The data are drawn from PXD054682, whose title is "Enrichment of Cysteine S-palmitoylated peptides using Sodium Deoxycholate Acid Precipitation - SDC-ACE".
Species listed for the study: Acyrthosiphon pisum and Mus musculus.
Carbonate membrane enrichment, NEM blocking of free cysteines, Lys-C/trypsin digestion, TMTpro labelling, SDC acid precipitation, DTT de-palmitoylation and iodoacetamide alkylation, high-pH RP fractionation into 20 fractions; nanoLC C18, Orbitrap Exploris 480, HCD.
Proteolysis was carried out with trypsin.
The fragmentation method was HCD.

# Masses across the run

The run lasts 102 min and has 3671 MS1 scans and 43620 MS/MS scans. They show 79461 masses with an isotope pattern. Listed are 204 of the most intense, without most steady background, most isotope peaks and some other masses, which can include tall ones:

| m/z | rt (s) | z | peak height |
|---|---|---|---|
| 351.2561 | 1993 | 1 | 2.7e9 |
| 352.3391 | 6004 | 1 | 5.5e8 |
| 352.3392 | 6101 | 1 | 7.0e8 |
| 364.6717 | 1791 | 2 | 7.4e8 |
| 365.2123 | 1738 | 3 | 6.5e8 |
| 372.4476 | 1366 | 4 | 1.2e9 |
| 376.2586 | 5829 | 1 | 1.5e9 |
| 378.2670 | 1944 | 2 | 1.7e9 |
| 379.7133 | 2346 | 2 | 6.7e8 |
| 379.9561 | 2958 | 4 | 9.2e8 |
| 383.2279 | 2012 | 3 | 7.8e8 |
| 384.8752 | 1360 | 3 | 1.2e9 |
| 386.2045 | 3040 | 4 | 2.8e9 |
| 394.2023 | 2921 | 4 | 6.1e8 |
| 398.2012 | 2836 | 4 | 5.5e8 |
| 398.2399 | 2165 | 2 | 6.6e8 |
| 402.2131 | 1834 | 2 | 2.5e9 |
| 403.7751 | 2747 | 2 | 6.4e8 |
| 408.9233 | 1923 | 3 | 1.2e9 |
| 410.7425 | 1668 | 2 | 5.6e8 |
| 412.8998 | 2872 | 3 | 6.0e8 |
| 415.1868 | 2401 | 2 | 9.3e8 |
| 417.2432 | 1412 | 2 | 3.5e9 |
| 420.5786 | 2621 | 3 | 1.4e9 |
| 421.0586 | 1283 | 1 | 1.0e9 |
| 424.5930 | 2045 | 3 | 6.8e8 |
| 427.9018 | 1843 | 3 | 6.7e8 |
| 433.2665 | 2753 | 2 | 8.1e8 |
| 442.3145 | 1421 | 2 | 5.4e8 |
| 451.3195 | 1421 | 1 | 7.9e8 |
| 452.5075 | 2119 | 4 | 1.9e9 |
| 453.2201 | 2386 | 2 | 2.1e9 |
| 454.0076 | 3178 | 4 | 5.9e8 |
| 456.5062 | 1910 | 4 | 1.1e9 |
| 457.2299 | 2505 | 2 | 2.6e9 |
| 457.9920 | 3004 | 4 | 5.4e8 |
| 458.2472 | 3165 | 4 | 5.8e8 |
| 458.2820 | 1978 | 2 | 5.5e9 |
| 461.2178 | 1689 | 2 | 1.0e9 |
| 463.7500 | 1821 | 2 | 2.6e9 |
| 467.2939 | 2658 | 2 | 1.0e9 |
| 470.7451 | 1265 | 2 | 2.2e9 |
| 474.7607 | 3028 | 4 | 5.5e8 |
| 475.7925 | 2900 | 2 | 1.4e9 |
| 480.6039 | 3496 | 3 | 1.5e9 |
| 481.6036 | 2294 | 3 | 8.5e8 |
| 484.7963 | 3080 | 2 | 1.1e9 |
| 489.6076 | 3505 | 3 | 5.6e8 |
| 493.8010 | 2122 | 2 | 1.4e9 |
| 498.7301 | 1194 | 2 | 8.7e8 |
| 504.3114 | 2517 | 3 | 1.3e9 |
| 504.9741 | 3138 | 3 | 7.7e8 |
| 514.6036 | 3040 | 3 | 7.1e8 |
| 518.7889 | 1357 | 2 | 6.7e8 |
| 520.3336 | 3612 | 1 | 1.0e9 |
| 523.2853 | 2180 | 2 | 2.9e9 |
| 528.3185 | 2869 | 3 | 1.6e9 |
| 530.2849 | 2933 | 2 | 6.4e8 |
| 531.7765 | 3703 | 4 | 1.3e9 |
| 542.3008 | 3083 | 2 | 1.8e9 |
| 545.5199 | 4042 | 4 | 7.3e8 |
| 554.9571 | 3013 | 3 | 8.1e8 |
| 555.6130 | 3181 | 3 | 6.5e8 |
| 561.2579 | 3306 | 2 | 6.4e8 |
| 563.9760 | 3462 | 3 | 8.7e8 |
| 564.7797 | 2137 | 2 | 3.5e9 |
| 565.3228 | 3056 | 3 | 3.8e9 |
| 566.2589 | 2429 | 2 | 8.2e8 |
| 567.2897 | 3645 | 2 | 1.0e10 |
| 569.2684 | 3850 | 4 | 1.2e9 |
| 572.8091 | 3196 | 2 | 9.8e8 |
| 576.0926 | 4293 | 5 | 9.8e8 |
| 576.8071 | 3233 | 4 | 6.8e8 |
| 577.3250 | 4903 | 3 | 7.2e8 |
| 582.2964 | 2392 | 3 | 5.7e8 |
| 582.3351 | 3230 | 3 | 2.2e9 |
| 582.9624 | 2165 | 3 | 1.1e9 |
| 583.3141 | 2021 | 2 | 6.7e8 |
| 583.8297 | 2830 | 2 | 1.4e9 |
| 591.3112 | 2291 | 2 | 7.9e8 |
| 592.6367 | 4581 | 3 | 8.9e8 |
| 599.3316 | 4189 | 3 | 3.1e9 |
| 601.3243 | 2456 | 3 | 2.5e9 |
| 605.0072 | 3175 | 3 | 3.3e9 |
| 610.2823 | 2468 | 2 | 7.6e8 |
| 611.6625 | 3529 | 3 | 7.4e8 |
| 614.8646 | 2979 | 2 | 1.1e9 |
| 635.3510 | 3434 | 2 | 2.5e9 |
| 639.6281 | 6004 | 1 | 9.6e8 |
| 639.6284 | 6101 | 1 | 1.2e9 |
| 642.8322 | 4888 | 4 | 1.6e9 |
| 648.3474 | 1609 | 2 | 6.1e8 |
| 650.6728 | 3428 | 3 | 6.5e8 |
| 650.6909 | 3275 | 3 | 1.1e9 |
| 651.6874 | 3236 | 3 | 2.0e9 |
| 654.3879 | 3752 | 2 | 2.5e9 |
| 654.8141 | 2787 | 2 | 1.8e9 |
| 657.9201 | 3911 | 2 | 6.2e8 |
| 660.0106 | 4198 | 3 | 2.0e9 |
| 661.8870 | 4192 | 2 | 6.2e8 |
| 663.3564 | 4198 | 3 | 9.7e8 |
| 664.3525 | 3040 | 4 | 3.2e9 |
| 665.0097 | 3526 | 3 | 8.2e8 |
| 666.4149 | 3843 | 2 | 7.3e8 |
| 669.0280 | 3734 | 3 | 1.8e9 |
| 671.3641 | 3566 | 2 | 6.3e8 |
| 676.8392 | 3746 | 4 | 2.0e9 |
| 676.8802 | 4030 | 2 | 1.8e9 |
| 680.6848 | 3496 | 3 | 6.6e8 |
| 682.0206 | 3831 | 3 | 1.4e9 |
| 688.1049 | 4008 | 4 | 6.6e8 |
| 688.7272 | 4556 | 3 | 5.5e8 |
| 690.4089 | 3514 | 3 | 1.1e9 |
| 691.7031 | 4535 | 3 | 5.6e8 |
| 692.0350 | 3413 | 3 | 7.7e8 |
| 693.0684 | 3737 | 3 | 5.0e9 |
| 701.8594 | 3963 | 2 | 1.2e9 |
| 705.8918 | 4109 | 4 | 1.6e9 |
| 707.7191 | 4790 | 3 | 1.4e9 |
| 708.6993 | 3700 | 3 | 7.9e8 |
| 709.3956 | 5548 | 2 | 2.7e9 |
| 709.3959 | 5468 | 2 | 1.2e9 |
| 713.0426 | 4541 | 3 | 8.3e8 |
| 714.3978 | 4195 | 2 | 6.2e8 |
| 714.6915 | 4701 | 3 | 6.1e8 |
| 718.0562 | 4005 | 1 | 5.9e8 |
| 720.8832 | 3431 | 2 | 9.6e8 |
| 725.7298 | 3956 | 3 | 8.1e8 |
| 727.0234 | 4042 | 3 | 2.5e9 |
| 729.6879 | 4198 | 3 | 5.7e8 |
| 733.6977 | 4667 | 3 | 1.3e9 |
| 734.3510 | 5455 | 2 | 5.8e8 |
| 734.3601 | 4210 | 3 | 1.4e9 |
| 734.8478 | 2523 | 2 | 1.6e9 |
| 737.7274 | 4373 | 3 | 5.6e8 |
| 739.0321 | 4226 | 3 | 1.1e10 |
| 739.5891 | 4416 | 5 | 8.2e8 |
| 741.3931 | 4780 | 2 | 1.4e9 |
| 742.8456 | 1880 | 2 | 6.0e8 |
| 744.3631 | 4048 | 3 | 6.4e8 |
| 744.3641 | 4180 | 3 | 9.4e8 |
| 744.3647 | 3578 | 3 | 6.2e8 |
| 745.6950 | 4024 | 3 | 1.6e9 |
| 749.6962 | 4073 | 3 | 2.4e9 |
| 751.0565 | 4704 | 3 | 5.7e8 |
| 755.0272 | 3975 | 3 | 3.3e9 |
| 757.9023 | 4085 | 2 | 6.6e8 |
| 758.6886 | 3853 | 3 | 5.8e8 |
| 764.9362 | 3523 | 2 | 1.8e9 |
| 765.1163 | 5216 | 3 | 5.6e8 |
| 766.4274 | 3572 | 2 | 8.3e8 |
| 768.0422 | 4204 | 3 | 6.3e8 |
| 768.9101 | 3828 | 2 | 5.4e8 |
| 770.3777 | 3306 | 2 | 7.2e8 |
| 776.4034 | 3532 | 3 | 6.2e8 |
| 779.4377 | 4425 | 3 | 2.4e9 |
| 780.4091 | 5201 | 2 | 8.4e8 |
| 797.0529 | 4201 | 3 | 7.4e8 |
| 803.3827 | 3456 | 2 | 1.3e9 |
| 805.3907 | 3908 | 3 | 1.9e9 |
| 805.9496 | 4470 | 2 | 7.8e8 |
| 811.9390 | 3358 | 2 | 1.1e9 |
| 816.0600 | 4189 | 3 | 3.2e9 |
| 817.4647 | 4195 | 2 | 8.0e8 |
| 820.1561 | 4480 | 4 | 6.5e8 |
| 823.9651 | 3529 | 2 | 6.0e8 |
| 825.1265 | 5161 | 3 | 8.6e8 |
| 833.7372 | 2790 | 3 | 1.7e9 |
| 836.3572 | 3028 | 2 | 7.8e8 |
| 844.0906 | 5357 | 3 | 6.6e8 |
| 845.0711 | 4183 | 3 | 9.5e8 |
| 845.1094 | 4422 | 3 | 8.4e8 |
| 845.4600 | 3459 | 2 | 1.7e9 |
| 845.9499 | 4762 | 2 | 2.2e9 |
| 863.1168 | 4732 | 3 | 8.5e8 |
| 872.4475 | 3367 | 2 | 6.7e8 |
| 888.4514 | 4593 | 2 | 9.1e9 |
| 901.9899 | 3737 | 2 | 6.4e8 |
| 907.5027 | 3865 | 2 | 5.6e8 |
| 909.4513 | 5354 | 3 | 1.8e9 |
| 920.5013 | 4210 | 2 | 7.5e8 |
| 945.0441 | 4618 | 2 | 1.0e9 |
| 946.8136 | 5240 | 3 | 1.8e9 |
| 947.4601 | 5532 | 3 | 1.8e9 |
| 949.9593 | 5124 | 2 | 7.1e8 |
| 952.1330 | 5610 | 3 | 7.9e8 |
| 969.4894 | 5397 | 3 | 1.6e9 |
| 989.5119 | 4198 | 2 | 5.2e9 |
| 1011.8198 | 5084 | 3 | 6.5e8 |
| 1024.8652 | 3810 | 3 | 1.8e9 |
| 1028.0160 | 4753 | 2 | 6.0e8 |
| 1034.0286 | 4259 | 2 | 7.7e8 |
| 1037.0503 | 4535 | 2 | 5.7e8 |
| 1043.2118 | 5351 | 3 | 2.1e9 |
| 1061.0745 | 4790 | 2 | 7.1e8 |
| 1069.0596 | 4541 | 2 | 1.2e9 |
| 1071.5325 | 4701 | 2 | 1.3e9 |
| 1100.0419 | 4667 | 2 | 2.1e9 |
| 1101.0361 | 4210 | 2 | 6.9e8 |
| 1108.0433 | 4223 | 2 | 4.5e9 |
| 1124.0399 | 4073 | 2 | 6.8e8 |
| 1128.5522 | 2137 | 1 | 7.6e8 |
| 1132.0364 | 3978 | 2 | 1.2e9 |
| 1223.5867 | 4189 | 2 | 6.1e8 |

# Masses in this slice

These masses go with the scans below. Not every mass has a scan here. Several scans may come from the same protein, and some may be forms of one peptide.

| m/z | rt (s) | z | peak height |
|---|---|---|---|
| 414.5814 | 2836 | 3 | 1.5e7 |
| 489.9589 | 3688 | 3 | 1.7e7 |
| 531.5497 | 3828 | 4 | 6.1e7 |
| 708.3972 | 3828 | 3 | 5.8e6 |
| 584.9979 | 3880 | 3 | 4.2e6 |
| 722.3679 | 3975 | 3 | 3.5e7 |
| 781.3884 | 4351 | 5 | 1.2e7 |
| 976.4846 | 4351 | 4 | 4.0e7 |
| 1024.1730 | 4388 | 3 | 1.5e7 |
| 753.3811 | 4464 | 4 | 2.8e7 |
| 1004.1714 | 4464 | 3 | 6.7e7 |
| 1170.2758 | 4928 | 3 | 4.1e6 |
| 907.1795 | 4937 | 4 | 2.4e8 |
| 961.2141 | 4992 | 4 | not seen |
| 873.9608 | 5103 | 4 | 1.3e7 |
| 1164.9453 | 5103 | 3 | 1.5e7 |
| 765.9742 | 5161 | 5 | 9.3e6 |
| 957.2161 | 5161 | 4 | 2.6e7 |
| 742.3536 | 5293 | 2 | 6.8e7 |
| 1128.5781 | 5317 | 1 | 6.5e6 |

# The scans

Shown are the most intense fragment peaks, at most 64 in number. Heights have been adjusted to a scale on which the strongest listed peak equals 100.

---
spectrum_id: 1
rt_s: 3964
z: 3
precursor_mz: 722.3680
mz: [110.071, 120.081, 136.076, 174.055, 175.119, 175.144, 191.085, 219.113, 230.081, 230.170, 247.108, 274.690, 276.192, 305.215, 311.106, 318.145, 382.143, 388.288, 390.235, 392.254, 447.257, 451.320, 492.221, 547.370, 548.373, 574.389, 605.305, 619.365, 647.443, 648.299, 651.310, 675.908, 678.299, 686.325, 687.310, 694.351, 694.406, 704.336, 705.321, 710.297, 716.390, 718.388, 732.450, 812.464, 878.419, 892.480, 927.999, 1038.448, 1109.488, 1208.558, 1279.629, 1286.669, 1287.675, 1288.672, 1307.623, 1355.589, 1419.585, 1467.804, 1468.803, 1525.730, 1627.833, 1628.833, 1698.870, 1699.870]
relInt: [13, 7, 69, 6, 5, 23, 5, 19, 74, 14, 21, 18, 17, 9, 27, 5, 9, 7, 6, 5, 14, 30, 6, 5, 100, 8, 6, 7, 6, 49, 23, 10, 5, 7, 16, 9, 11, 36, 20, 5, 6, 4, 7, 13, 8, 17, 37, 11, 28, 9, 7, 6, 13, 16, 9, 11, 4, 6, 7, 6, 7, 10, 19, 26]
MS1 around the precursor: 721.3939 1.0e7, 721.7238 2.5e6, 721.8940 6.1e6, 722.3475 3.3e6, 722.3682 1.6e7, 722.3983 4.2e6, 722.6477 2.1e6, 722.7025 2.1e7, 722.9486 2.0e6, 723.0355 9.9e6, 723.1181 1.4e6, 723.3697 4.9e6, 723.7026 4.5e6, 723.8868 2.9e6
Sequence: YM[Oxidation]AC[Carbamidomethyl]C[Carbamidomethyl]LLYRGDVVPK[TMTpro] (very strong, 99%)
Peak annotations:
136.076 imm. Y
247.108 b2-CH4SO
274.690 y2 2+
305.215 whole tag
311.106 b2
318.145 b3-CH4SO
382.143 b3
451.320 y1
492.221 YRGD internal
548.373 y2
619.365 y8 2+
647.443 y3
675.908 y9 2+
710.297 b11 2+
732.450 y10 2+
812.464 y11 2+
892.480 y12 2+
927.999 y13 2+
1355.589 b11-CH4SO
1419.585 b11

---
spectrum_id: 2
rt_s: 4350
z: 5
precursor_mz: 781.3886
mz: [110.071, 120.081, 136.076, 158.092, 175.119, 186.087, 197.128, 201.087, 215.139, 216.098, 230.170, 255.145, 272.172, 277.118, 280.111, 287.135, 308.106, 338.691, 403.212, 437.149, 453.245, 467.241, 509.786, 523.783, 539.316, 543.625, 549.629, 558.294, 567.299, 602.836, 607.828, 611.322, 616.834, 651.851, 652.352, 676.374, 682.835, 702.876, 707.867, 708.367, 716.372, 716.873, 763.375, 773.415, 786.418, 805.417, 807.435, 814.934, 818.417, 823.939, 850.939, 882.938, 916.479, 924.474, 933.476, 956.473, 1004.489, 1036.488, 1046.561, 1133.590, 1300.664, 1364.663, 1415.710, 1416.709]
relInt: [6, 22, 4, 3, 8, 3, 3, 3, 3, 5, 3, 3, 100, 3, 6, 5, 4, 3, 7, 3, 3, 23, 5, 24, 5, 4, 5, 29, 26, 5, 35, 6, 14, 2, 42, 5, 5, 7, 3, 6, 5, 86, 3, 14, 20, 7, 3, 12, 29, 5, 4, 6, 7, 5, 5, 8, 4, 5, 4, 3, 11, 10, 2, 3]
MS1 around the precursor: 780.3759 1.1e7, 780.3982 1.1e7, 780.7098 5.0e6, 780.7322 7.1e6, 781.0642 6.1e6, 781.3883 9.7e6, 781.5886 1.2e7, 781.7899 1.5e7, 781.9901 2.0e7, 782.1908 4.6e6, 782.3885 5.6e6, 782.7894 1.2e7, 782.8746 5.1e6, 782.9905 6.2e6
Sequence: [TMTpro]-AYHEQLSVAEITNAC[Carbamidomethyl]FEPANQM[Oxidation]VK[TMTpro]C[Carbamidomethyl]DPR (very strong, 99%)
Peak annotations:
110.071 imm. H
120.081 imm. F
136.076 imm. Y
158.092 y1-NH3
175.119 y1
186.087 NA internal
197.128 IT-H2O internal
201.087 AE internal
215.139 IT internal
216.098 TN internal
255.145 y2-NH3
272.172 y2
277.118 FE internal
280.111 C[Carbamidomethyl]F-CO internal
287.135 TNA internal
308.106 C[Carbamidomethyl]F internal
338.691 b3 2+
403.212 b4 2+
437.149 C[Carbamidomethyl]FE internal
467.241 b5 2+
523.783 b6 2+
539.316 b2
558.294 b7-H2O 2+
567.299 b7 2+
607.828 b8-H2O 2+
616.834 b8 2+
652.352 b9 2+
676.374 b3
707.867 b10-H2O 2+
708.367 b10-NH3 2+
716.873 b10 2+
773.415 b11 2+
786.418 y11-CH4SO 2+
805.417 b4
807.435 VK[TMTpro]C[Carbamidomethyl]D internal
814.934 b12-H2O 2+
818.417 y11 2+
823.939 b12 2+
850.939 y12-CH4SO 2+
882.938 y12 2+
916.479 b14 2+
924.474 y13-CH4SO 2+
933.476 b5
956.473 y13 2+
1004.489 y14-CH4SO 2+
1036.488 y14 2+
1046.561 b6
1133.590 b7
1415.710 b10-NH3
1416.709 b10-NH3 isotope

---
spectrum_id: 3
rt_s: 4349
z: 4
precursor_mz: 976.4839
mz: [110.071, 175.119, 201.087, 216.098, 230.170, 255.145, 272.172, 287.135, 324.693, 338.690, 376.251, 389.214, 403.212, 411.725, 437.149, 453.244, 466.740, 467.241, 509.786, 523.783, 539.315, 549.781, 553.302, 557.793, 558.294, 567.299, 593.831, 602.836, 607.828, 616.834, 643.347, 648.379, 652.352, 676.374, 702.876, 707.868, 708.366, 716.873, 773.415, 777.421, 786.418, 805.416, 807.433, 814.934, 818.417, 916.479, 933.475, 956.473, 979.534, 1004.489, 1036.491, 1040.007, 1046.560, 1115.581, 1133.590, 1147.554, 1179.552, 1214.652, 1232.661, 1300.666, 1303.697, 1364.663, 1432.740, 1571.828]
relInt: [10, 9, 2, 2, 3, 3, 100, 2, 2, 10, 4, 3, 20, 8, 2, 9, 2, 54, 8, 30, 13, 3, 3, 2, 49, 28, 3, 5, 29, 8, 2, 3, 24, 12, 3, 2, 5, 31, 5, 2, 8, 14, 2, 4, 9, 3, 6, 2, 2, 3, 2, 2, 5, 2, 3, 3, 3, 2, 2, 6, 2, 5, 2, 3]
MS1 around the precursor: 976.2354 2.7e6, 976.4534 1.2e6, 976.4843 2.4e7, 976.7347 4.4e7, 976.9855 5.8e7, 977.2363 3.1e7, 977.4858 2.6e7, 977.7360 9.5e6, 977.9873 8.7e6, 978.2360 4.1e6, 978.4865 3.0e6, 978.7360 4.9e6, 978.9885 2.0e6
Same neutral mass as scan 2, at another charge and at about the same time. The peaks in common include that scan's b10 2+, b11 2+, b14 2+, y1, y2, y11 2+, y13 2+ and y14 2+.
Sequence: [TMTpro]-AYHEQLSVAEITNAC[Carbamidomethyl]FEPANQM[Oxidation]VK[TMTpro]C[Carbamidomethyl]DPR (very strong, 99%)
Peak annotations:
110.071 imm. H
175.119 y1
201.087 AE internal
216.098 TN internal
255.145 y2-NH3
272.172 y2
287.135 TNA internal
338.690 b3 2+
376.251 b1
403.212 b4 2+
437.149 C[Carbamidomethyl]FE internal
467.241 b5 2+
523.783 b6 2+
539.315 b2
558.294 b7-H2O 2+
567.299 b7 2+
607.828 b8-H2O 2+
616.834 b8 2+
643.347 b9-H2O 2+
648.379 a3
652.352 b9 2+
676.374 b3
707.868 b10-H2O 2+
708.366 b10-NH3 2+
716.873 b10 2+
773.415 b11 2+
777.421 a4
786.418 y11-CH4SO 2+
805.416 b4
807.433 VK[TMTpro]C[Carbamidomethyl]D internal
814.934 b12-H2O 2+
818.417 y11 2+
916.479 b14 2+
933.475 b5
956.473 y13 2+
979.534 y5
1004.489 y14-CH4SO 2+
1036.491 y14 2+
1046.560 b6
1115.581 b7-H2O
1133.590 b7
1147.554 y17-CH4SO 2+
1179.552 y17 2+
1214.652 b8-H2O
1232.661 b8
1303.697 b9
1432.740 b10
1571.828 y11-CH4SO

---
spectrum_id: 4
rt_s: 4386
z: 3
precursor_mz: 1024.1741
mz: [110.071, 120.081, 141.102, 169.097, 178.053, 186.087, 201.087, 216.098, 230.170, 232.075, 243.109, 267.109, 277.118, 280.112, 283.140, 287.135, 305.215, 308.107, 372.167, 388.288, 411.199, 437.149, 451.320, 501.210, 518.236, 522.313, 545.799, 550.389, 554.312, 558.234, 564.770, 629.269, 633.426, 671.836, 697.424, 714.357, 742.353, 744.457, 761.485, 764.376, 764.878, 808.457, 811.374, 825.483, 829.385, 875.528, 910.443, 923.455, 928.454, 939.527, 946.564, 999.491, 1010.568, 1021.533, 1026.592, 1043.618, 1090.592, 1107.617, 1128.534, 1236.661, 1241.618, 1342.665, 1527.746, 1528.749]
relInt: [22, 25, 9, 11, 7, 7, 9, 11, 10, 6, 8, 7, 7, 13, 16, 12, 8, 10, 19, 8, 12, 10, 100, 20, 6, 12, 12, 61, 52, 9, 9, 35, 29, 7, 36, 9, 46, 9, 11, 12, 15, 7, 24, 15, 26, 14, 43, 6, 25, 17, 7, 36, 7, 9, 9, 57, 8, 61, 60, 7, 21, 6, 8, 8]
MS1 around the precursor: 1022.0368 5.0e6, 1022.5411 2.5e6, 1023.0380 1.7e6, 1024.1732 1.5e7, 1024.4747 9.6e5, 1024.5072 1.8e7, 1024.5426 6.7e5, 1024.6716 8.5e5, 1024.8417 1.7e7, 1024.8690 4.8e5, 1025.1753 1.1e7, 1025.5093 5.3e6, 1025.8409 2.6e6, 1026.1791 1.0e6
Sequence: AYHEQLSVAEITNAC[Carbamidomethyl]FEPANQM[Oxidation]VK[TMTpro] (very strong, 99%)
Peak annotations:
110.071 imm. H
120.081 imm. F
141.102 PA-CO internal
169.097 PA internal
186.087 NA internal
201.087 AE internal
216.098 TN internal
232.075 AC[Carbamidomethyl] internal
243.109 NQ internal
267.109 HE internal
277.118 FE internal
280.112 C[Carbamidomethyl]F-CO internal
283.140 PAN internal
287.135 TNA internal
305.215 whole tag
308.107 C[Carbamidomethyl]F internal
372.167 b3
411.199 PANQ internal
437.149 C[Carbamidomethyl]FE internal
451.320 y1
501.210 b4
522.313 y7-CH4SO 2+
545.799 y7-NH3 2+
550.389 y2
554.312 y7 2+
558.234 YHEQ internal
564.770 b10 2+
629.269 b5
633.426 y3-CH4SO
671.836 b12 2+
697.424 y3
714.357 a6
742.353 b6
761.485 y4-CH4SO
764.376 b14 2+
764.878 b14 2+ isotope
808.457 y4-NH3
811.374 b7-H2O
825.483 y4
829.385 b7
875.528 y5-CH4SO
910.443 b8-H2O
928.454 b8
939.527 y5
946.564 y6-CH4SO
999.491 b9
1010.568 y6
1043.618 y7-CH4SO
1090.592 y7-NH3
1107.617 y7
1128.534 b10
1236.661 y8
1241.618 b11
1342.665 b12
1527.746 b14
1528.749 b14 isotope

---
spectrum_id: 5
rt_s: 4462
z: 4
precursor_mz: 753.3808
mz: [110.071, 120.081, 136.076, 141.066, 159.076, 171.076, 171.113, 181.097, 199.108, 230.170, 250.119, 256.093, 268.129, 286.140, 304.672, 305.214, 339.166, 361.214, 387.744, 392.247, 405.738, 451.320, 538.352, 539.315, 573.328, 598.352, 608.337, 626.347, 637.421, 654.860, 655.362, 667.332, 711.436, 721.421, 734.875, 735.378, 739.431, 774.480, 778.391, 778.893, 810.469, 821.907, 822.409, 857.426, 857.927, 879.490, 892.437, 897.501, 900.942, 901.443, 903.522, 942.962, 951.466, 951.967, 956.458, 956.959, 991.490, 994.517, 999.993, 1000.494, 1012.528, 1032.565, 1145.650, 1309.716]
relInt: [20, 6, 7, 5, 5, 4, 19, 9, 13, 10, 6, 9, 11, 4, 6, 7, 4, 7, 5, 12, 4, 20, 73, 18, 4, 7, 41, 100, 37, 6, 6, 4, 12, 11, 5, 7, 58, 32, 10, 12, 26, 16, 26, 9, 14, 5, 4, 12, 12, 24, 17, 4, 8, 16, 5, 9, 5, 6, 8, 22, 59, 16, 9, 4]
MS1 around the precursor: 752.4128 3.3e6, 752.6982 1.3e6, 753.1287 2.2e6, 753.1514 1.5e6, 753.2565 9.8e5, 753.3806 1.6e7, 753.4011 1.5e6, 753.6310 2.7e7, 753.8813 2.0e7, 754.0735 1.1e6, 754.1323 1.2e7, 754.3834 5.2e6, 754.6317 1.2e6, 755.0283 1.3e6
Sequence: [TMTpro]-SFSIASDPTSASSC[Carbamidomethyl]YLEEHVSK[TMTpro] (very strong, 99%)
Peak annotations:
110.071 imm. H
120.081 imm. F
136.076 imm. Y
141.066 AS-H2O internal
159.076 AS internal
171.113 PT-CO internal
181.097 PT-H2O internal
199.108 PT internal
268.129 PTS-H2O internal
286.140 PTS internal
305.214 whole tag
387.744 y4 2+
392.247 b1
451.320 y1
538.352 y2
539.315 b2
573.328 y7 2+
598.352 a3
608.337 b3-H2O
626.347 b3
637.421 y3
654.860 y8 2+
655.362 y8 2+ isotope
711.436 a4
721.421 b4-H2O
734.875 y9 2+
735.378 y9 2+ isotope
739.431 b4
774.480 y4
778.391 y10 2+
778.893 y10 2+ isotope
810.469 b5
821.907 y11 2+
822.409 y11 2+ isotope
857.426 y12 2+
857.927 y12 2+ isotope
879.490 b6-H2O
892.437 y13-NH3 2+
897.501 b6
900.942 y13 2+
901.443 y13 2+ isotope
903.522 y5
951.466 y14 2+
951.967 y14 2+ isotope
994.517 b7-H2O
999.993 y15 2+
1012.528 b7
1032.565 y6
1145.650 y7

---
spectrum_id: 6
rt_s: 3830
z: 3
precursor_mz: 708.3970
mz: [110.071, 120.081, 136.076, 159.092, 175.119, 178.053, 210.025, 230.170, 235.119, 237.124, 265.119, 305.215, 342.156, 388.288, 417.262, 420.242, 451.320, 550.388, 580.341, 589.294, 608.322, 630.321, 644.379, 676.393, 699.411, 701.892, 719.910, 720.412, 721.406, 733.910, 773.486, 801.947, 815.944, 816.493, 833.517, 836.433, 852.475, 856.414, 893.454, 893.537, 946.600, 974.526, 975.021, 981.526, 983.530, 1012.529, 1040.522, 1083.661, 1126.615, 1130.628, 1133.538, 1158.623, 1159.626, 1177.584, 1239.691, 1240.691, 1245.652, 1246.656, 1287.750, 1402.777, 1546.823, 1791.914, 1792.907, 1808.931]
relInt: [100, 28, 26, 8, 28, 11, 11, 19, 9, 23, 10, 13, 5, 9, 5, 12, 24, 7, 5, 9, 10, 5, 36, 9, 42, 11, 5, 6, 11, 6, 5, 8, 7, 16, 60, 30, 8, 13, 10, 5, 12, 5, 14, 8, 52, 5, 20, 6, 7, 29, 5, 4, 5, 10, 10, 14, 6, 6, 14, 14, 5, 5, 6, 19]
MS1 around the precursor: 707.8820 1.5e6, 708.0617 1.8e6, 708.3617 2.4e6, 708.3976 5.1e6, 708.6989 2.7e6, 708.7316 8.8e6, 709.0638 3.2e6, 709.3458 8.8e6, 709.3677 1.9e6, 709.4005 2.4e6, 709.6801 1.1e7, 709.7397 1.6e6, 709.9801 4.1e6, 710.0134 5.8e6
Sequence: [TMTpro]-DTSLN[Deamidated]GFHIPK[TMTpro]ER (very strong, 99%)
Peak annotations:
110.071 imm. H
120.081 imm. F
175.119 y1
305.215 whole tag
342.156 GFH internal
417.262 y4 2+
420.242 b1
589.294 b8 2+
608.322 b3
644.379 y8 2+
701.892 y9 2+
721.406 b4
801.947 y11 2+
816.493 y4-NH3
833.517 y4
836.433 b5
852.475 y12 2+
893.454 b6
946.600 y5
1012.529 a7
1040.522 b7
1083.661 y6
1177.584 b8
1287.750 y8
1402.777 y9

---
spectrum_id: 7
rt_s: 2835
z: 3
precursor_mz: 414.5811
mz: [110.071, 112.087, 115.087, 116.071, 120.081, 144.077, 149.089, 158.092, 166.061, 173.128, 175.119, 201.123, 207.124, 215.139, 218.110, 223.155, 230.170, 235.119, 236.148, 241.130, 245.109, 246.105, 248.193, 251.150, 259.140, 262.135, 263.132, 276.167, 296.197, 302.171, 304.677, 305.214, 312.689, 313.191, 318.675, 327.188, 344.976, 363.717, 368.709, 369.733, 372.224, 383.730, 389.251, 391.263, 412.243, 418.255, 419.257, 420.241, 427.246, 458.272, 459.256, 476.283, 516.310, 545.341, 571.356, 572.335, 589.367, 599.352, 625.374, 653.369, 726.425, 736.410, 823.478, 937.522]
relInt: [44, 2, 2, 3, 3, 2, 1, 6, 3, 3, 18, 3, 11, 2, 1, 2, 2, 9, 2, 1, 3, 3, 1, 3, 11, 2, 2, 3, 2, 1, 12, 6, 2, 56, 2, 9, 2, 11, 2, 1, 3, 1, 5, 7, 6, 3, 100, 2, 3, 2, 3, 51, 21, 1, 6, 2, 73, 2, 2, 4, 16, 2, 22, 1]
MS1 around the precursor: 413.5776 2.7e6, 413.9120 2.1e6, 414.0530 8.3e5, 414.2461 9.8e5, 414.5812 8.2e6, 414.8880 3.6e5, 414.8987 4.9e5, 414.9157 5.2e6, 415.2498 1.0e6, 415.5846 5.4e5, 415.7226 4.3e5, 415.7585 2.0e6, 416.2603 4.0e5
Sequence: [TMTpro]-NPHLSLTR (very strong, 99%)
Peak annotations:
110.071 imm. H
112.087 imm. R-NH3
158.092 y1-NH3
173.128 LS-CO internal
175.119 y1
201.123 LS internal
207.124 PH-CO internal
215.139 LT internal
223.155 HL-CO internal
235.119 PH internal
251.150 HL internal
259.140 y2-NH3
276.167 y2
302.171 SLT internal
305.214 whole tag
318.675 b3-NH3 2+
327.188 b3 2+
363.717 y6 2+
372.224 y3-NH3
383.730 b4 2+
389.251 y3
391.263 a1
412.243 y7 2+
419.257 b1
427.246 b5 2+
458.272 y4-H2O
459.256 y4-NH3
476.283 y4
516.310 b2
571.356 y5-H2O
572.335 y5-NH3
589.367 y5
625.374 a3
653.369 b3
726.425 y6
823.478 y7

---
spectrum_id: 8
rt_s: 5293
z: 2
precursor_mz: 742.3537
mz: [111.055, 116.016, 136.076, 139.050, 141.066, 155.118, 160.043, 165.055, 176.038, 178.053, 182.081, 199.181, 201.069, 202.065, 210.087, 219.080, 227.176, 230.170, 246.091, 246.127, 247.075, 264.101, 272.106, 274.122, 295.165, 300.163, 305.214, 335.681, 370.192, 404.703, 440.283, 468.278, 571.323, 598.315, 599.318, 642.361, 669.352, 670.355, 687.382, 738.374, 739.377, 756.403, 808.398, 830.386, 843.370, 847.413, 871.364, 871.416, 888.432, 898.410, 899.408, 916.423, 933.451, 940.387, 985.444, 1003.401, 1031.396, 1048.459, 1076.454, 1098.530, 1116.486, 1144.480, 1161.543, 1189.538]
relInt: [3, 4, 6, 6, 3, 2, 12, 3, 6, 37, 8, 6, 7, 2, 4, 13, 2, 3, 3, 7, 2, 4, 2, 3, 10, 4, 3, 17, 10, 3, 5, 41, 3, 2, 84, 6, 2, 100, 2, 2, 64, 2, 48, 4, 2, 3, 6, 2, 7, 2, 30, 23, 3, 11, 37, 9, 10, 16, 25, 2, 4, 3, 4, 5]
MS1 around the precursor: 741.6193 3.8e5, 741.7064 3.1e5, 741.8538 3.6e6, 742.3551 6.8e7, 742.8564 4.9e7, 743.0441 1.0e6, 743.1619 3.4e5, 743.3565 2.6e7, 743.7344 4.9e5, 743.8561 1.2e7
Sequence: unidentified

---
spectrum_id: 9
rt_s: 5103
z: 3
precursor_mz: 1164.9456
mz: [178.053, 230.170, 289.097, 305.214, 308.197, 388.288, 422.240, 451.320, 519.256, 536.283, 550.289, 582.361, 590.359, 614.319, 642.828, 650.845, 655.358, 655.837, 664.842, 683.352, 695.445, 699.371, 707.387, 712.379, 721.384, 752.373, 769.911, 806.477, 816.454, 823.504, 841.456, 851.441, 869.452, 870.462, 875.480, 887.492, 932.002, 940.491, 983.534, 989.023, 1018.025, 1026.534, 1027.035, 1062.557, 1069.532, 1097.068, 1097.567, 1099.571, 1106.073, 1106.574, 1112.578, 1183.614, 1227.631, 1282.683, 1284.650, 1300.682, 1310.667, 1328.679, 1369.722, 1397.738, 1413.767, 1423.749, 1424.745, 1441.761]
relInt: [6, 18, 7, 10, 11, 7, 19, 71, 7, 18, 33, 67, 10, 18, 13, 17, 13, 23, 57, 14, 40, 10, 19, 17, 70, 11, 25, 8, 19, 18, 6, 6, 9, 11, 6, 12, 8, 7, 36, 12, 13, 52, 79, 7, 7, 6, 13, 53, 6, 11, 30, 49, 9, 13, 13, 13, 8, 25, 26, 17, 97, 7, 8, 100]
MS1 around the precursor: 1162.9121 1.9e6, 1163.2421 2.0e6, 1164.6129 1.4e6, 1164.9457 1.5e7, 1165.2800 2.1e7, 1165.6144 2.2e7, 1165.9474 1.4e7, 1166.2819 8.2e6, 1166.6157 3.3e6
Sequence: [TMTpro]-ERPEAPDQTLPPLNNFSVAEC[Carbamidomethyl]QLMK[TMTpro] (very strong, 99%)
Peak annotations:
289.097 C[Carbamidomethyl]Q internal
305.214 whole tag
308.197 LPP internal
422.240 PPLN internal
451.320 y1
536.283 PPLNN internal
550.289 b7 2+
582.361 y2
590.359 b2
614.319 b8 2+
655.837 b9-H2O 2+
664.842 b9 2+
683.352 PPLNNF internal
695.445 y3
712.379 b10-H2O 2+
721.384 b10 2+
769.911 b11 2+
806.477 y4-NH3
816.454 b4
823.504 y4
870.462 b5-NH3
887.492 b5
932.002 b14 2+
983.534 y5
989.023 b15 2+
1018.025 y15-NH3 2+
1026.534 y15 2+
1027.035 y15 2+ isotope
1062.557 b16 2+
1097.068 b17-H2O 2+
1097.567 b17-NH3 2+
1099.571 b7
1106.073 b17 2+
1106.574 b17 2+ isotope
1112.578 y6
1183.614 y7
1227.631 b8
1282.683 y8
1300.682 a9
1310.667 b9-H2O
1328.679 b9
1369.722 y9
1413.767 a10
1423.749 b10-H2O
1424.745 b10-NH3
1441.761 b10

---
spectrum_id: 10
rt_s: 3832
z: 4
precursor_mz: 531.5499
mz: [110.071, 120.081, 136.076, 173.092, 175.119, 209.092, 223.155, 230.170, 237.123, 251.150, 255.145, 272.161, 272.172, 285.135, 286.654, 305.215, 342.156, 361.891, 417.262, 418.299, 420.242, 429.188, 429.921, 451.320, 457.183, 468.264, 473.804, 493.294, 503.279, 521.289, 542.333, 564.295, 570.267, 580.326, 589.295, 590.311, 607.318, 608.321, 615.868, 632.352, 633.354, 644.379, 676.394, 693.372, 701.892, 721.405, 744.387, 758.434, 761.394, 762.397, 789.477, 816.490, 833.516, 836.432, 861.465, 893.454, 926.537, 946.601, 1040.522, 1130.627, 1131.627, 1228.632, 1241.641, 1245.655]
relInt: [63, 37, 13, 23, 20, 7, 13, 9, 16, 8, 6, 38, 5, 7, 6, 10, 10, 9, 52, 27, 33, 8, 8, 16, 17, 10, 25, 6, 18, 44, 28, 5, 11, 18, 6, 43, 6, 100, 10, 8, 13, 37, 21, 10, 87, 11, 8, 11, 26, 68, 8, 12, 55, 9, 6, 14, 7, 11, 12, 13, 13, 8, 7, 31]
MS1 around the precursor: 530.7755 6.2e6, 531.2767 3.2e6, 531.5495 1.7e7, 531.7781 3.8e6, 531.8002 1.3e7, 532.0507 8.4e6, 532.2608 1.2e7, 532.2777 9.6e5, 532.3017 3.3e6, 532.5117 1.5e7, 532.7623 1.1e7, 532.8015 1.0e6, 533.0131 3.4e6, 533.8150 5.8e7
The same neutral mass as scan 6, at another charge and at about the same time. Recurring here: that scan's b7, b8 2+, y1, y4, y4 2+, y5, y8 2+ and y9 2+.
Sequence: [TMTpro]-DTSLN[Deamidated]GFHIPK[TMTpro]ER (very strong, 99%)
Peak annotations:
110.071 imm. H
120.081 imm. F
175.119 y1
223.155 HI-CO internal
251.150 HI internal
285.135 FH internal
305.215 whole tag
342.156 GFH internal
361.891 y6 3+
417.262 y4 2+
420.242 b1
429.921 y8 3+
457.183 N[Deamidated]GFH internal
468.264 y9 3+
473.804 y5 2+
493.294 a2
503.279 b2-H2O
521.289 b2
542.333 y6 2+
580.326 a3
589.295 b8 2+
590.311 b3-H2O
608.321 b3
615.868 y7 2+
644.379 y8 2+
693.372 y9-NH3 2+
701.892 y9 2+
721.405 b4
758.434 y10 2+
816.490 y4-NH3
833.516 y4
836.432 b5
893.454 b6
946.601 y5
1040.522 b7

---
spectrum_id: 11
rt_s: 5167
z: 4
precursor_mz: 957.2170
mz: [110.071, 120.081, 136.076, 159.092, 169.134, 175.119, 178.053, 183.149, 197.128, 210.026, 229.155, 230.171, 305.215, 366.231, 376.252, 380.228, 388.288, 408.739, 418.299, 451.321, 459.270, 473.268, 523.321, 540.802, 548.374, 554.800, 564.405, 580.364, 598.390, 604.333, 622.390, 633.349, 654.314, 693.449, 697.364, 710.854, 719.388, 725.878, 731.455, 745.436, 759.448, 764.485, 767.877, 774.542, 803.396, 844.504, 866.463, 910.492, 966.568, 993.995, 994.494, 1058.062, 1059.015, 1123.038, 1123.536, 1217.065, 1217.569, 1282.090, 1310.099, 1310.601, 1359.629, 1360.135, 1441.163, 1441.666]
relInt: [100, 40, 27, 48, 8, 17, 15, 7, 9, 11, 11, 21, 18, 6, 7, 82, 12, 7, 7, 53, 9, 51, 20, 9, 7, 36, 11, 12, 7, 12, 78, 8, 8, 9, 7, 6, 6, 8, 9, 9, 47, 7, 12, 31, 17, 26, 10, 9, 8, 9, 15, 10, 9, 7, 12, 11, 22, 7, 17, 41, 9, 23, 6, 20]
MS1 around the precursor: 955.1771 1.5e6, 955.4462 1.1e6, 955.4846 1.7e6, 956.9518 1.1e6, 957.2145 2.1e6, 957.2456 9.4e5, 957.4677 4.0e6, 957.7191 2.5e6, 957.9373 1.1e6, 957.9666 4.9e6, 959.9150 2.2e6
Sequence: [TMTpro]-AFVHWYVGEGMEEGEFSEAREDMAALEK[TMTpro] (very strong, 99%)
Peak annotations:
110.071 imm. H
120.081 imm. F
136.076 imm. Y
159.092 imm. W
305.215 whole tag
376.252 b1
380.228 b4 2+
451.321 y1
473.268 b5 2+
523.321 b2
554.800 b6 2+
580.364 y2
604.333 b7 2+
622.390 b3
693.449 y3
697.364 b9 2+
719.388 y10 2+
725.878 b10 2+
731.455 a4
759.448 b4
764.485 y4
966.568 y6
993.995 y15 2+
994.494 y15 2+ isotope
1123.038 y17 2+
1123.536 y17 2+ isotope
1217.065 y19 2+
1217.569 y19 2+ isotope
1310.099 y21 2+
1310.601 y21 2+ isotope
1359.629 y22 2+
1360.135 y22 2+ isotope
1441.163 y23 2+
1441.666 y23 2+ isotope

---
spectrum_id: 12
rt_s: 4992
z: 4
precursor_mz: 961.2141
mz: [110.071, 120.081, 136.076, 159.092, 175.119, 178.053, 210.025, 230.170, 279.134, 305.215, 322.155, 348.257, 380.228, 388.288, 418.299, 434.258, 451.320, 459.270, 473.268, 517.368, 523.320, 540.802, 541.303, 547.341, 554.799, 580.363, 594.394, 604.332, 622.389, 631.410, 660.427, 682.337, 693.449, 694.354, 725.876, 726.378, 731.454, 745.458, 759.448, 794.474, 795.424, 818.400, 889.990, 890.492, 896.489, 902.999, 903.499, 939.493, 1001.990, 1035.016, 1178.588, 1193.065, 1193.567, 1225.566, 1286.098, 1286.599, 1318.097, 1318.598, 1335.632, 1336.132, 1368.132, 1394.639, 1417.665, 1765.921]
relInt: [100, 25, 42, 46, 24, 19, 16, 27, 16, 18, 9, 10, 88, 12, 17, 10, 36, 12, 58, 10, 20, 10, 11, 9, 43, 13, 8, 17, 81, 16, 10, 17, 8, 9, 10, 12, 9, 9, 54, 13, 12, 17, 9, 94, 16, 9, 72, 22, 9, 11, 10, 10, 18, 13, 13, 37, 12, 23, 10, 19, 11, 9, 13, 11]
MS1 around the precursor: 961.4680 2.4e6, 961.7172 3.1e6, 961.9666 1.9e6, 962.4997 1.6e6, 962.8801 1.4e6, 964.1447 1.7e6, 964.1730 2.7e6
Compared with scan 11, the neutral mass is about 15.99 Da heavier. Shared peaks include scan 11's b4 2+, b5 2+, b6 2+, b7 2+, b10 2+, y1, y2 and y3. Shifted by that mass, divided by the ion's charge: that scan's y15 2+ to 1001.990, y21 2+ to 1318.097.
Sequence: [TMTpro]-AFVHWYVGEGMEEGEFSEAREDM[Oxidation]AALEK[TMTpro] (strong, 85%)
Peak annotations:
110.071 imm. H
120.081 imm. F
136.076 imm. Y
159.092 imm. W
305.215 whole tag
348.257 a1
380.228 b4 2+
451.320 y1
473.268 b5 2+
523.320 b2
554.799 b6 2+
580.363 y2
594.394 a3
604.332 b7 2+
622.389 b3
693.449 y3
725.876 b10 2+
726.378 b10 2+ isotope
731.454 a4
759.448 b4
1001.990 y15 2+
1286.098 y21-CH4SO 2+
1286.599 y21-CH4SO 2+ isotope
1318.097 y21 2+
1318.598 y21 2+ isotope

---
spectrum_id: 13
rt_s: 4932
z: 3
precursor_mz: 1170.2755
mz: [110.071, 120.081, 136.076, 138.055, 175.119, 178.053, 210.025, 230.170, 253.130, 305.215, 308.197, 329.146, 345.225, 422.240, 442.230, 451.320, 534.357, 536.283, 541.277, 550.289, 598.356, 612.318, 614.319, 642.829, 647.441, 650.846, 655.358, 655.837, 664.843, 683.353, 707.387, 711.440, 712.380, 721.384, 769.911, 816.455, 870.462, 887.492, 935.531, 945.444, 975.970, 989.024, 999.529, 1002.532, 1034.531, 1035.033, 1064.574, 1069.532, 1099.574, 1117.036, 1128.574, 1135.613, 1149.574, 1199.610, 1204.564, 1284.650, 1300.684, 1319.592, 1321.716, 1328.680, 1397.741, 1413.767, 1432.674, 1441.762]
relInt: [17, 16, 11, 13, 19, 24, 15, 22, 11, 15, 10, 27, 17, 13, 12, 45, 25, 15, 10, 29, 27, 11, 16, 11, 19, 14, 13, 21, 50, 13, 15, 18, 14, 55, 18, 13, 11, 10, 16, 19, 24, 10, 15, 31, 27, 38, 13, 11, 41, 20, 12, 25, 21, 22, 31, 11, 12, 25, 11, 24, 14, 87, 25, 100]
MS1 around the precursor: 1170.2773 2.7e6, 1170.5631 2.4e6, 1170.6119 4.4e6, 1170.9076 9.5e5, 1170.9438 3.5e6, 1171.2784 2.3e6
Relative to scan 9, this peptide measures about 15.99 Da heavier. The peaks in common include that scan's b8 2+, b9, b9 2+, b10, b10 2+, b11 2+, b15 2+ and y1. Moved by the same mass: that scan's y2 to 598.356, y3 to 711.440, y5 to 999.529, y6 to 1128.574, y7 to 1199.610.
Sequence: [TMTpro]-ERPEAPDQTLPPLNNFSVAEC[Carbamidomethyl]QLM[Oxidation]K[TMTpro] (very strong, 99%)
Peak annotations:
120.081 imm. F
305.215 whole tag
308.197 LPP internal
422.240 PPLN internal
451.320 y1
534.357 y2-CH4SO
536.283 PPLNN internal
550.289 b7 2+
598.356 y2
614.319 b8 2+
647.441 y3-CH4SO
655.837 b9-H2O 2+
664.843 b9 2+
683.353 PPLNNF internal
711.440 y3
712.380 b10-H2O 2+
721.384 b10 2+
769.911 b11 2+
816.455 b4
870.462 b5-NH3
887.492 b5
935.531 y5-CH4SO
989.024 b15 2+
999.529 y5
1002.532 y15-CH4SO 2+
1034.531 y15 2+
1035.033 y15 2+ isotope
1064.574 y6-CH4SO
1099.574 b7
1128.574 y6
1135.613 y7-CH4SO
1199.610 y7
1300.684 a9
1321.716 y9-CH4SO
1328.680 b9
1413.767 a10
1441.762 b10

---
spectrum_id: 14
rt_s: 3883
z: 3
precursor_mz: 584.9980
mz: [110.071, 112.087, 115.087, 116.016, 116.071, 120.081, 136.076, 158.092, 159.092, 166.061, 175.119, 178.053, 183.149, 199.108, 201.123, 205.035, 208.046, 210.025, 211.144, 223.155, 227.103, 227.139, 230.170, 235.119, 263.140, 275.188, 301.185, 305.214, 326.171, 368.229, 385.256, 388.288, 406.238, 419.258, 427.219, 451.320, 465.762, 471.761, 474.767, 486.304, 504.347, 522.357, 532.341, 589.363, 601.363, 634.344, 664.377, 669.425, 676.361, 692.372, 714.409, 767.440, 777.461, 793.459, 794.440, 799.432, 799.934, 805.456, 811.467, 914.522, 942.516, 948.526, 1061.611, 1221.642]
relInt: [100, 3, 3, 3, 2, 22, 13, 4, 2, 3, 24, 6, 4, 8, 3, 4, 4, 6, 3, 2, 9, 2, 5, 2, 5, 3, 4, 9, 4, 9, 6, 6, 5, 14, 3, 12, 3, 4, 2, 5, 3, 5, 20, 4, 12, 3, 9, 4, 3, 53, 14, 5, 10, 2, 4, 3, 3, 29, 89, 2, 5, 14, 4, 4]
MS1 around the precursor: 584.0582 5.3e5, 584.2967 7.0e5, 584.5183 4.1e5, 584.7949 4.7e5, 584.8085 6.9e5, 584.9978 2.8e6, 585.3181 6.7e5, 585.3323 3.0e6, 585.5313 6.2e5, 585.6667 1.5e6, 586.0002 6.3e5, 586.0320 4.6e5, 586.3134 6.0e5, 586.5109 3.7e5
Sequence: [TMTpro]-NLC[Carbamidomethyl]IHPEVTPLR (very strong, 99%)
Peak annotations:
110.071 imm. H
112.087 imm. R-NH3
158.092 y1-NH3
175.119 y1
183.149 PL-CO internal
199.108 TP internal
201.123 VT internal
211.144 PL internal
227.103 PE internal
235.119 HP internal
305.214 whole tag
326.171 PEV internal
368.229 y3-NH3
385.256 y3
406.238 y7 2+
419.258 b1
427.219 PEVT internal
465.762 y8-H2O 2+
471.761 b5 2+
474.767 y8 2+
486.304 y4
504.347 a2
532.341 b2
634.344 b8 2+
664.377 a3
692.372 b3
714.409 y6
777.461 a4
793.459 y7-H2O
794.440 y7-NH3
805.456 b4
811.467 y7
914.522 a5
942.516 b5
948.526 y8
1061.611 y9
1221.642 y10

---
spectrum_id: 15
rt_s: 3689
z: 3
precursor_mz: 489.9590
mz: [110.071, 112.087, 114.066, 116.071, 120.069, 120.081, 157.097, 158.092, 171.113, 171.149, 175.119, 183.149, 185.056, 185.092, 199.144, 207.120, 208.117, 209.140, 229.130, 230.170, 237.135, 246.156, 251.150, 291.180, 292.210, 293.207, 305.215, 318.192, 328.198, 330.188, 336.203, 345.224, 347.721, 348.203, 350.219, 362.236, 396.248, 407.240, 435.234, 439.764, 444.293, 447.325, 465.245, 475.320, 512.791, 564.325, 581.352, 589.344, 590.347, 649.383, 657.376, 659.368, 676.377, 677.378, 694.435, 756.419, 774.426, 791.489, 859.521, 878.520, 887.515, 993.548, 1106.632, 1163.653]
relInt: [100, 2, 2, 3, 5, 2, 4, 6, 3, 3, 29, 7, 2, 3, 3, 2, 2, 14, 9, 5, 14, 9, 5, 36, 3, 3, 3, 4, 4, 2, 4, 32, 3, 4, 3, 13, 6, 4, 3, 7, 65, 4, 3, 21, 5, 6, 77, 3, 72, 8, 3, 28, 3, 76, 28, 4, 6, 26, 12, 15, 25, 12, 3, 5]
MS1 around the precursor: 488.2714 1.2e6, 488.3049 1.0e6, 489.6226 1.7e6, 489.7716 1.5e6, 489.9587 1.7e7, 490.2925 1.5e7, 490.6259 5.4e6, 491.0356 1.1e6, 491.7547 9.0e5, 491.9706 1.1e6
Sequence: [TMTpro]-GLDSPLHVVAR (very strong, 99%)
Peak annotations:
110.071 imm. H
112.087 imm. R-NH3
157.097 SP-CO internal
158.092 y1-NH3
171.113 VA internal
171.149 VV-CO internal
175.119 y1
185.092 SP internal
199.144 VV internal
209.140 HV-CO internal
229.130 y2-NH3
237.135 HV internal
246.156 y2
251.150 LH internal
291.180 y5 2+
305.215 whole tag
328.198 y3-NH3
336.203 HVV internal
345.224 y3
347.721 y6 2+
348.203 PLH internal
350.219 LHV internal
362.236 b1
396.248 y7 2+
407.240 HVVA internal
435.234 SPLH internal
439.764 y8 2+
444.293 y4
447.325 a2
475.320 b2
512.791 b7 2+
564.325 y5-NH3
581.352 y5
590.347 b3
649.383 a4
659.368 b4-H2O
677.378 b4
694.435 y6
756.419 b5-H2O
774.426 b5
791.489 y7
859.521 a6
878.520 y8
887.515 b6
993.548 y9
1106.632 y10

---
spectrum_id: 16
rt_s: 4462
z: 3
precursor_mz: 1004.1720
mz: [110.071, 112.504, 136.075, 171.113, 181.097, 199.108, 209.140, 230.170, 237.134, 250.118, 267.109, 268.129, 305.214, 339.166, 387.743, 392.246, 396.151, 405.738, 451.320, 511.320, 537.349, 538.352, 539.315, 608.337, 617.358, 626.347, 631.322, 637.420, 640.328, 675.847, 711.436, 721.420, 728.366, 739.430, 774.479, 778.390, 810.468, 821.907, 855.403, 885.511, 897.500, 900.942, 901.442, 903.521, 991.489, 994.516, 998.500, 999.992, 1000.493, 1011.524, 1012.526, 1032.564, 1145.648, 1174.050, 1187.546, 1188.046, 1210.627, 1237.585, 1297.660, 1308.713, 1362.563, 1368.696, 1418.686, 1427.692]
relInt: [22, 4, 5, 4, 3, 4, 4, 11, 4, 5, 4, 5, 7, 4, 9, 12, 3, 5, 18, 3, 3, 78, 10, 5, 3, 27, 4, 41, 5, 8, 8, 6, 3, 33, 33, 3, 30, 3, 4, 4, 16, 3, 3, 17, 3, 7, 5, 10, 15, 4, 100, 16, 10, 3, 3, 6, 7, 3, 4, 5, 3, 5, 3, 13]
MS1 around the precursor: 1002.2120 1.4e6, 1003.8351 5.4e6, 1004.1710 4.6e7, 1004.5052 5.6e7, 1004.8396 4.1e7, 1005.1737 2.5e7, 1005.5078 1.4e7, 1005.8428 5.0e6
Same neutral mass as scan 5, at another charge and at about the same time. Shared peaks include that scan's y4 2+, y5, y6, y7, y10 2+, y11 2+, y13 2+ and y15 2+.
Sequence: [TMTpro]-SFSIASDPTSASSC[Carbamidomethyl]YLEEHVSK[TMTpro] (very strong, 99%)
Peak annotations:
110.071 imm. H
136.075 imm. Y
171.113 PT-CO internal
181.097 PT-H2O internal
199.108 PT internal
209.140 HV-CO internal
237.134 HV internal
267.109 EH internal
305.214 whole tag
387.743 y4 2+
392.246 b1
396.151 EEH internal
451.320 y1
511.320 a2
538.352 y2
539.315 b2
608.337 b3-H2O
626.347 b3
637.420 y3
711.436 a4
721.420 b4-H2O
739.430 b4
774.479 y4
778.390 y10 2+
810.468 b5
821.907 y11 2+
885.511 y5-H2O
897.500 b6
900.942 y13 2+
901.442 y13 2+ isotope
903.521 y5
994.516 b7-H2O
998.500 prec-NH3 3+
999.992 y15 2+
1000.493 y15 2+ isotope
1012.526 b7
1032.564 y6
1145.648 y7
1187.546 b19 2+
1188.046 b19 2+ isotope
1210.627 b9
1297.660 b10
1308.713 y8
1368.696 b11

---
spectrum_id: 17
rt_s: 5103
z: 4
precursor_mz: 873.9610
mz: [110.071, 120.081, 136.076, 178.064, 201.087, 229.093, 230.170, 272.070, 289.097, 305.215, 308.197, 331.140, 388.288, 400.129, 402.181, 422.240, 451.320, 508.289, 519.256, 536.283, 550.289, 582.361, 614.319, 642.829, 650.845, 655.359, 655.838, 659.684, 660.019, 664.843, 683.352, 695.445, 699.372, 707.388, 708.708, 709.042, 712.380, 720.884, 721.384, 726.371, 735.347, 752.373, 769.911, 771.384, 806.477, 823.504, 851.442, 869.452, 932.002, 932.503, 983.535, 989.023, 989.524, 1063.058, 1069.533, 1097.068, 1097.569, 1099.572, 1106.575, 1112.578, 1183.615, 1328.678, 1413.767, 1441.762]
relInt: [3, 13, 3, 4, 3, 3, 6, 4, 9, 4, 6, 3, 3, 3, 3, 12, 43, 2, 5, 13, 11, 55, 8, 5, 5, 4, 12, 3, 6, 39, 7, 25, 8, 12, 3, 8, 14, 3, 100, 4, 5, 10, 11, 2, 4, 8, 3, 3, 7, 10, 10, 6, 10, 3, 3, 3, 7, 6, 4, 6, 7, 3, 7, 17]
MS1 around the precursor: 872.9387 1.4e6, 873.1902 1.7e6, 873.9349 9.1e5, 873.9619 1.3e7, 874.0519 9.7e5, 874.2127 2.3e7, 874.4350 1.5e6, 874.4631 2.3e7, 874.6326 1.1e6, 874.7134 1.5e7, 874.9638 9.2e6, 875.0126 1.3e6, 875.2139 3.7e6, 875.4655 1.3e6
The same neutral mass as scan 9, in a different charge state and at about the same time. Recurring here: that scan's b15 2+, y1, y2, y3, y4, y5, y6 and y7.
Sequence: [TMTpro]-ERPEAPDQTLPPLNNFSVAEC[Carbamidomethyl]QLMK[TMTpro] (very strong, 99%)
Peak annotations:
120.081 imm. F
201.087 EA internal
229.093 NN internal
289.097 C[Carbamidomethyl]Q internal
305.215 whole tag
308.197 LPP internal
402.181 C[Carbamidomethyl]QL internal
422.240 PPLN internal
451.320 y1
536.283 PPLNN internal
550.289 b7 2+
582.361 y2
614.319 b8 2+
655.838 b9-H2O 2+
664.843 b9 2+
683.352 PPLNNF internal
695.445 y3
712.380 b10-H2O 2+
721.384 b10 2+
769.911 b11 2+
806.477 y4-NH3
823.504 y4
869.452 prec-H2O 4+
932.002 b14 2+
932.503 b14 2+ isotope
983.535 y5
989.023 b15 2+
989.524 b15 2+ isotope
1097.068 b17-H2O 2+
1097.569 b17-NH3 2+
1099.572 b7
1112.578 y6
1183.615 y7
1328.678 b9
1413.767 a10
1441.762 b10

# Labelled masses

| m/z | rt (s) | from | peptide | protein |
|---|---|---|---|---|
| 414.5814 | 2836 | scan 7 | [TMTpro]-NPHLSLTR | Cyp1a2 (or a close relative) |
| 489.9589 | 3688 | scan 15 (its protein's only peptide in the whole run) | [TMTpro]-GLDSPLHVVAR | Asb9 (rests on one peptide) |
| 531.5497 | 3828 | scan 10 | [TMTpro]-DTSLN[Deamidated]GFHIPK[TMTpro]ER | Cyp1a2 |
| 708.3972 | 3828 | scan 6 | [TMTpro]-DTSLN[Deamidated]GFHIPK[TMTpro]ER | Cyp1a2 |
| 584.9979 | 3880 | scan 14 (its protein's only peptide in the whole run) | [TMTpro]-NLC[Carbamidomethyl]IHPEVTPLR | Ercc2 (rests on one peptide) |
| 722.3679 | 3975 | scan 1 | YM[Oxidation]AC[Carbamidomethyl]C[Carbamidomethyl]LLYRGDVVPK[TMTpro] | Tuba1a (or a close relative) |
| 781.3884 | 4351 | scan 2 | [TMTpro]-AYHEQLSVAEITNAC[Carbamidomethyl]FEPANQM[Oxidation]VK[TMTpro]C[Carbamidomethyl]DPR | Tuba1a (or a close relative) |
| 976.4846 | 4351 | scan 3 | [TMTpro]-AYHEQLSVAEITNAC[Carbamidomethyl]FEPANQM[Oxidation]VK[TMTpro]C[Carbamidomethyl]DPR | Tuba1a (or a close relative) |
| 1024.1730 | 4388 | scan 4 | AYHEQLSVAEITNAC[Carbamidomethyl]FEPANQM[Oxidation]VK[TMTpro] | Tuba1a (or a close relative) |
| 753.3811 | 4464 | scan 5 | [TMTpro]-SFSIASDPTSASSC[Carbamidomethyl]YLEEHVSK[TMTpro] | Cyp1a2 (or a close relative) |
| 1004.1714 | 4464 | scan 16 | [TMTpro]-SFSIASDPTSASSC[Carbamidomethyl]YLEEHVSK[TMTpro] | Cyp1a2 (or a close relative) |
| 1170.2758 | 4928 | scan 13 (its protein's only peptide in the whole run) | [TMTpro]-ERPEAPDQTLPPLNNFSVAEC[Carbamidomethyl]QLM[Oxidation]K[TMTpro] | Akt2 (rests on one peptide) |
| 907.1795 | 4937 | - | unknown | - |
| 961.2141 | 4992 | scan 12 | [TMTpro]-AFVHWYVGEGMEEGEFSEAREDM[Oxidation]AALEK[TMTpro] | Tuba1a (or a close relative) |
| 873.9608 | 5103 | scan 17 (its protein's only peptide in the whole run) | [TMTpro]-ERPEAPDQTLPPLNNFSVAEC[Carbamidomethyl]QLMK[TMTpro] | Akt2 (rests on one peptide) |
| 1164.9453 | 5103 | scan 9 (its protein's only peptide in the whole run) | [TMTpro]-ERPEAPDQTLPPLNNFSVAEC[Carbamidomethyl]QLMK[TMTpro] | Akt2 (rests on one peptide) |
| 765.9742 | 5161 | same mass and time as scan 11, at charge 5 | [TMTpro]-AFVHWYVGEGMEEGEFSEAREDMAALEK[TMTpro] | Tuba1a (or a close relative) |
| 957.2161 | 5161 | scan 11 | [TMTpro]-AFVHWYVGEGMEEGEFSEAREDMAALEK[TMTpro] | Tuba1a (or a close relative) |
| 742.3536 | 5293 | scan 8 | unknown | - |
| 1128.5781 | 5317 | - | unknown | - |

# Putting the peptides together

- Scans 1, 2, 3, 4, 11 and 12: 4 peptides of Tubulin alpha-1A chain (Tuba1a, P68369). These scans cover residues 281-308, 312-326 and 403-430 of its 451 residues. Each could also come from a close relative.
- Scans 5, 6, 7, 10 and 16: 3 peptides of Cytochrome P450 1A2 (Cyp1a2, P00186). These scans cover residues 59-66, 145-166 and 391-403 of its 513 residues. 2 of the peptides could also come from a close relative.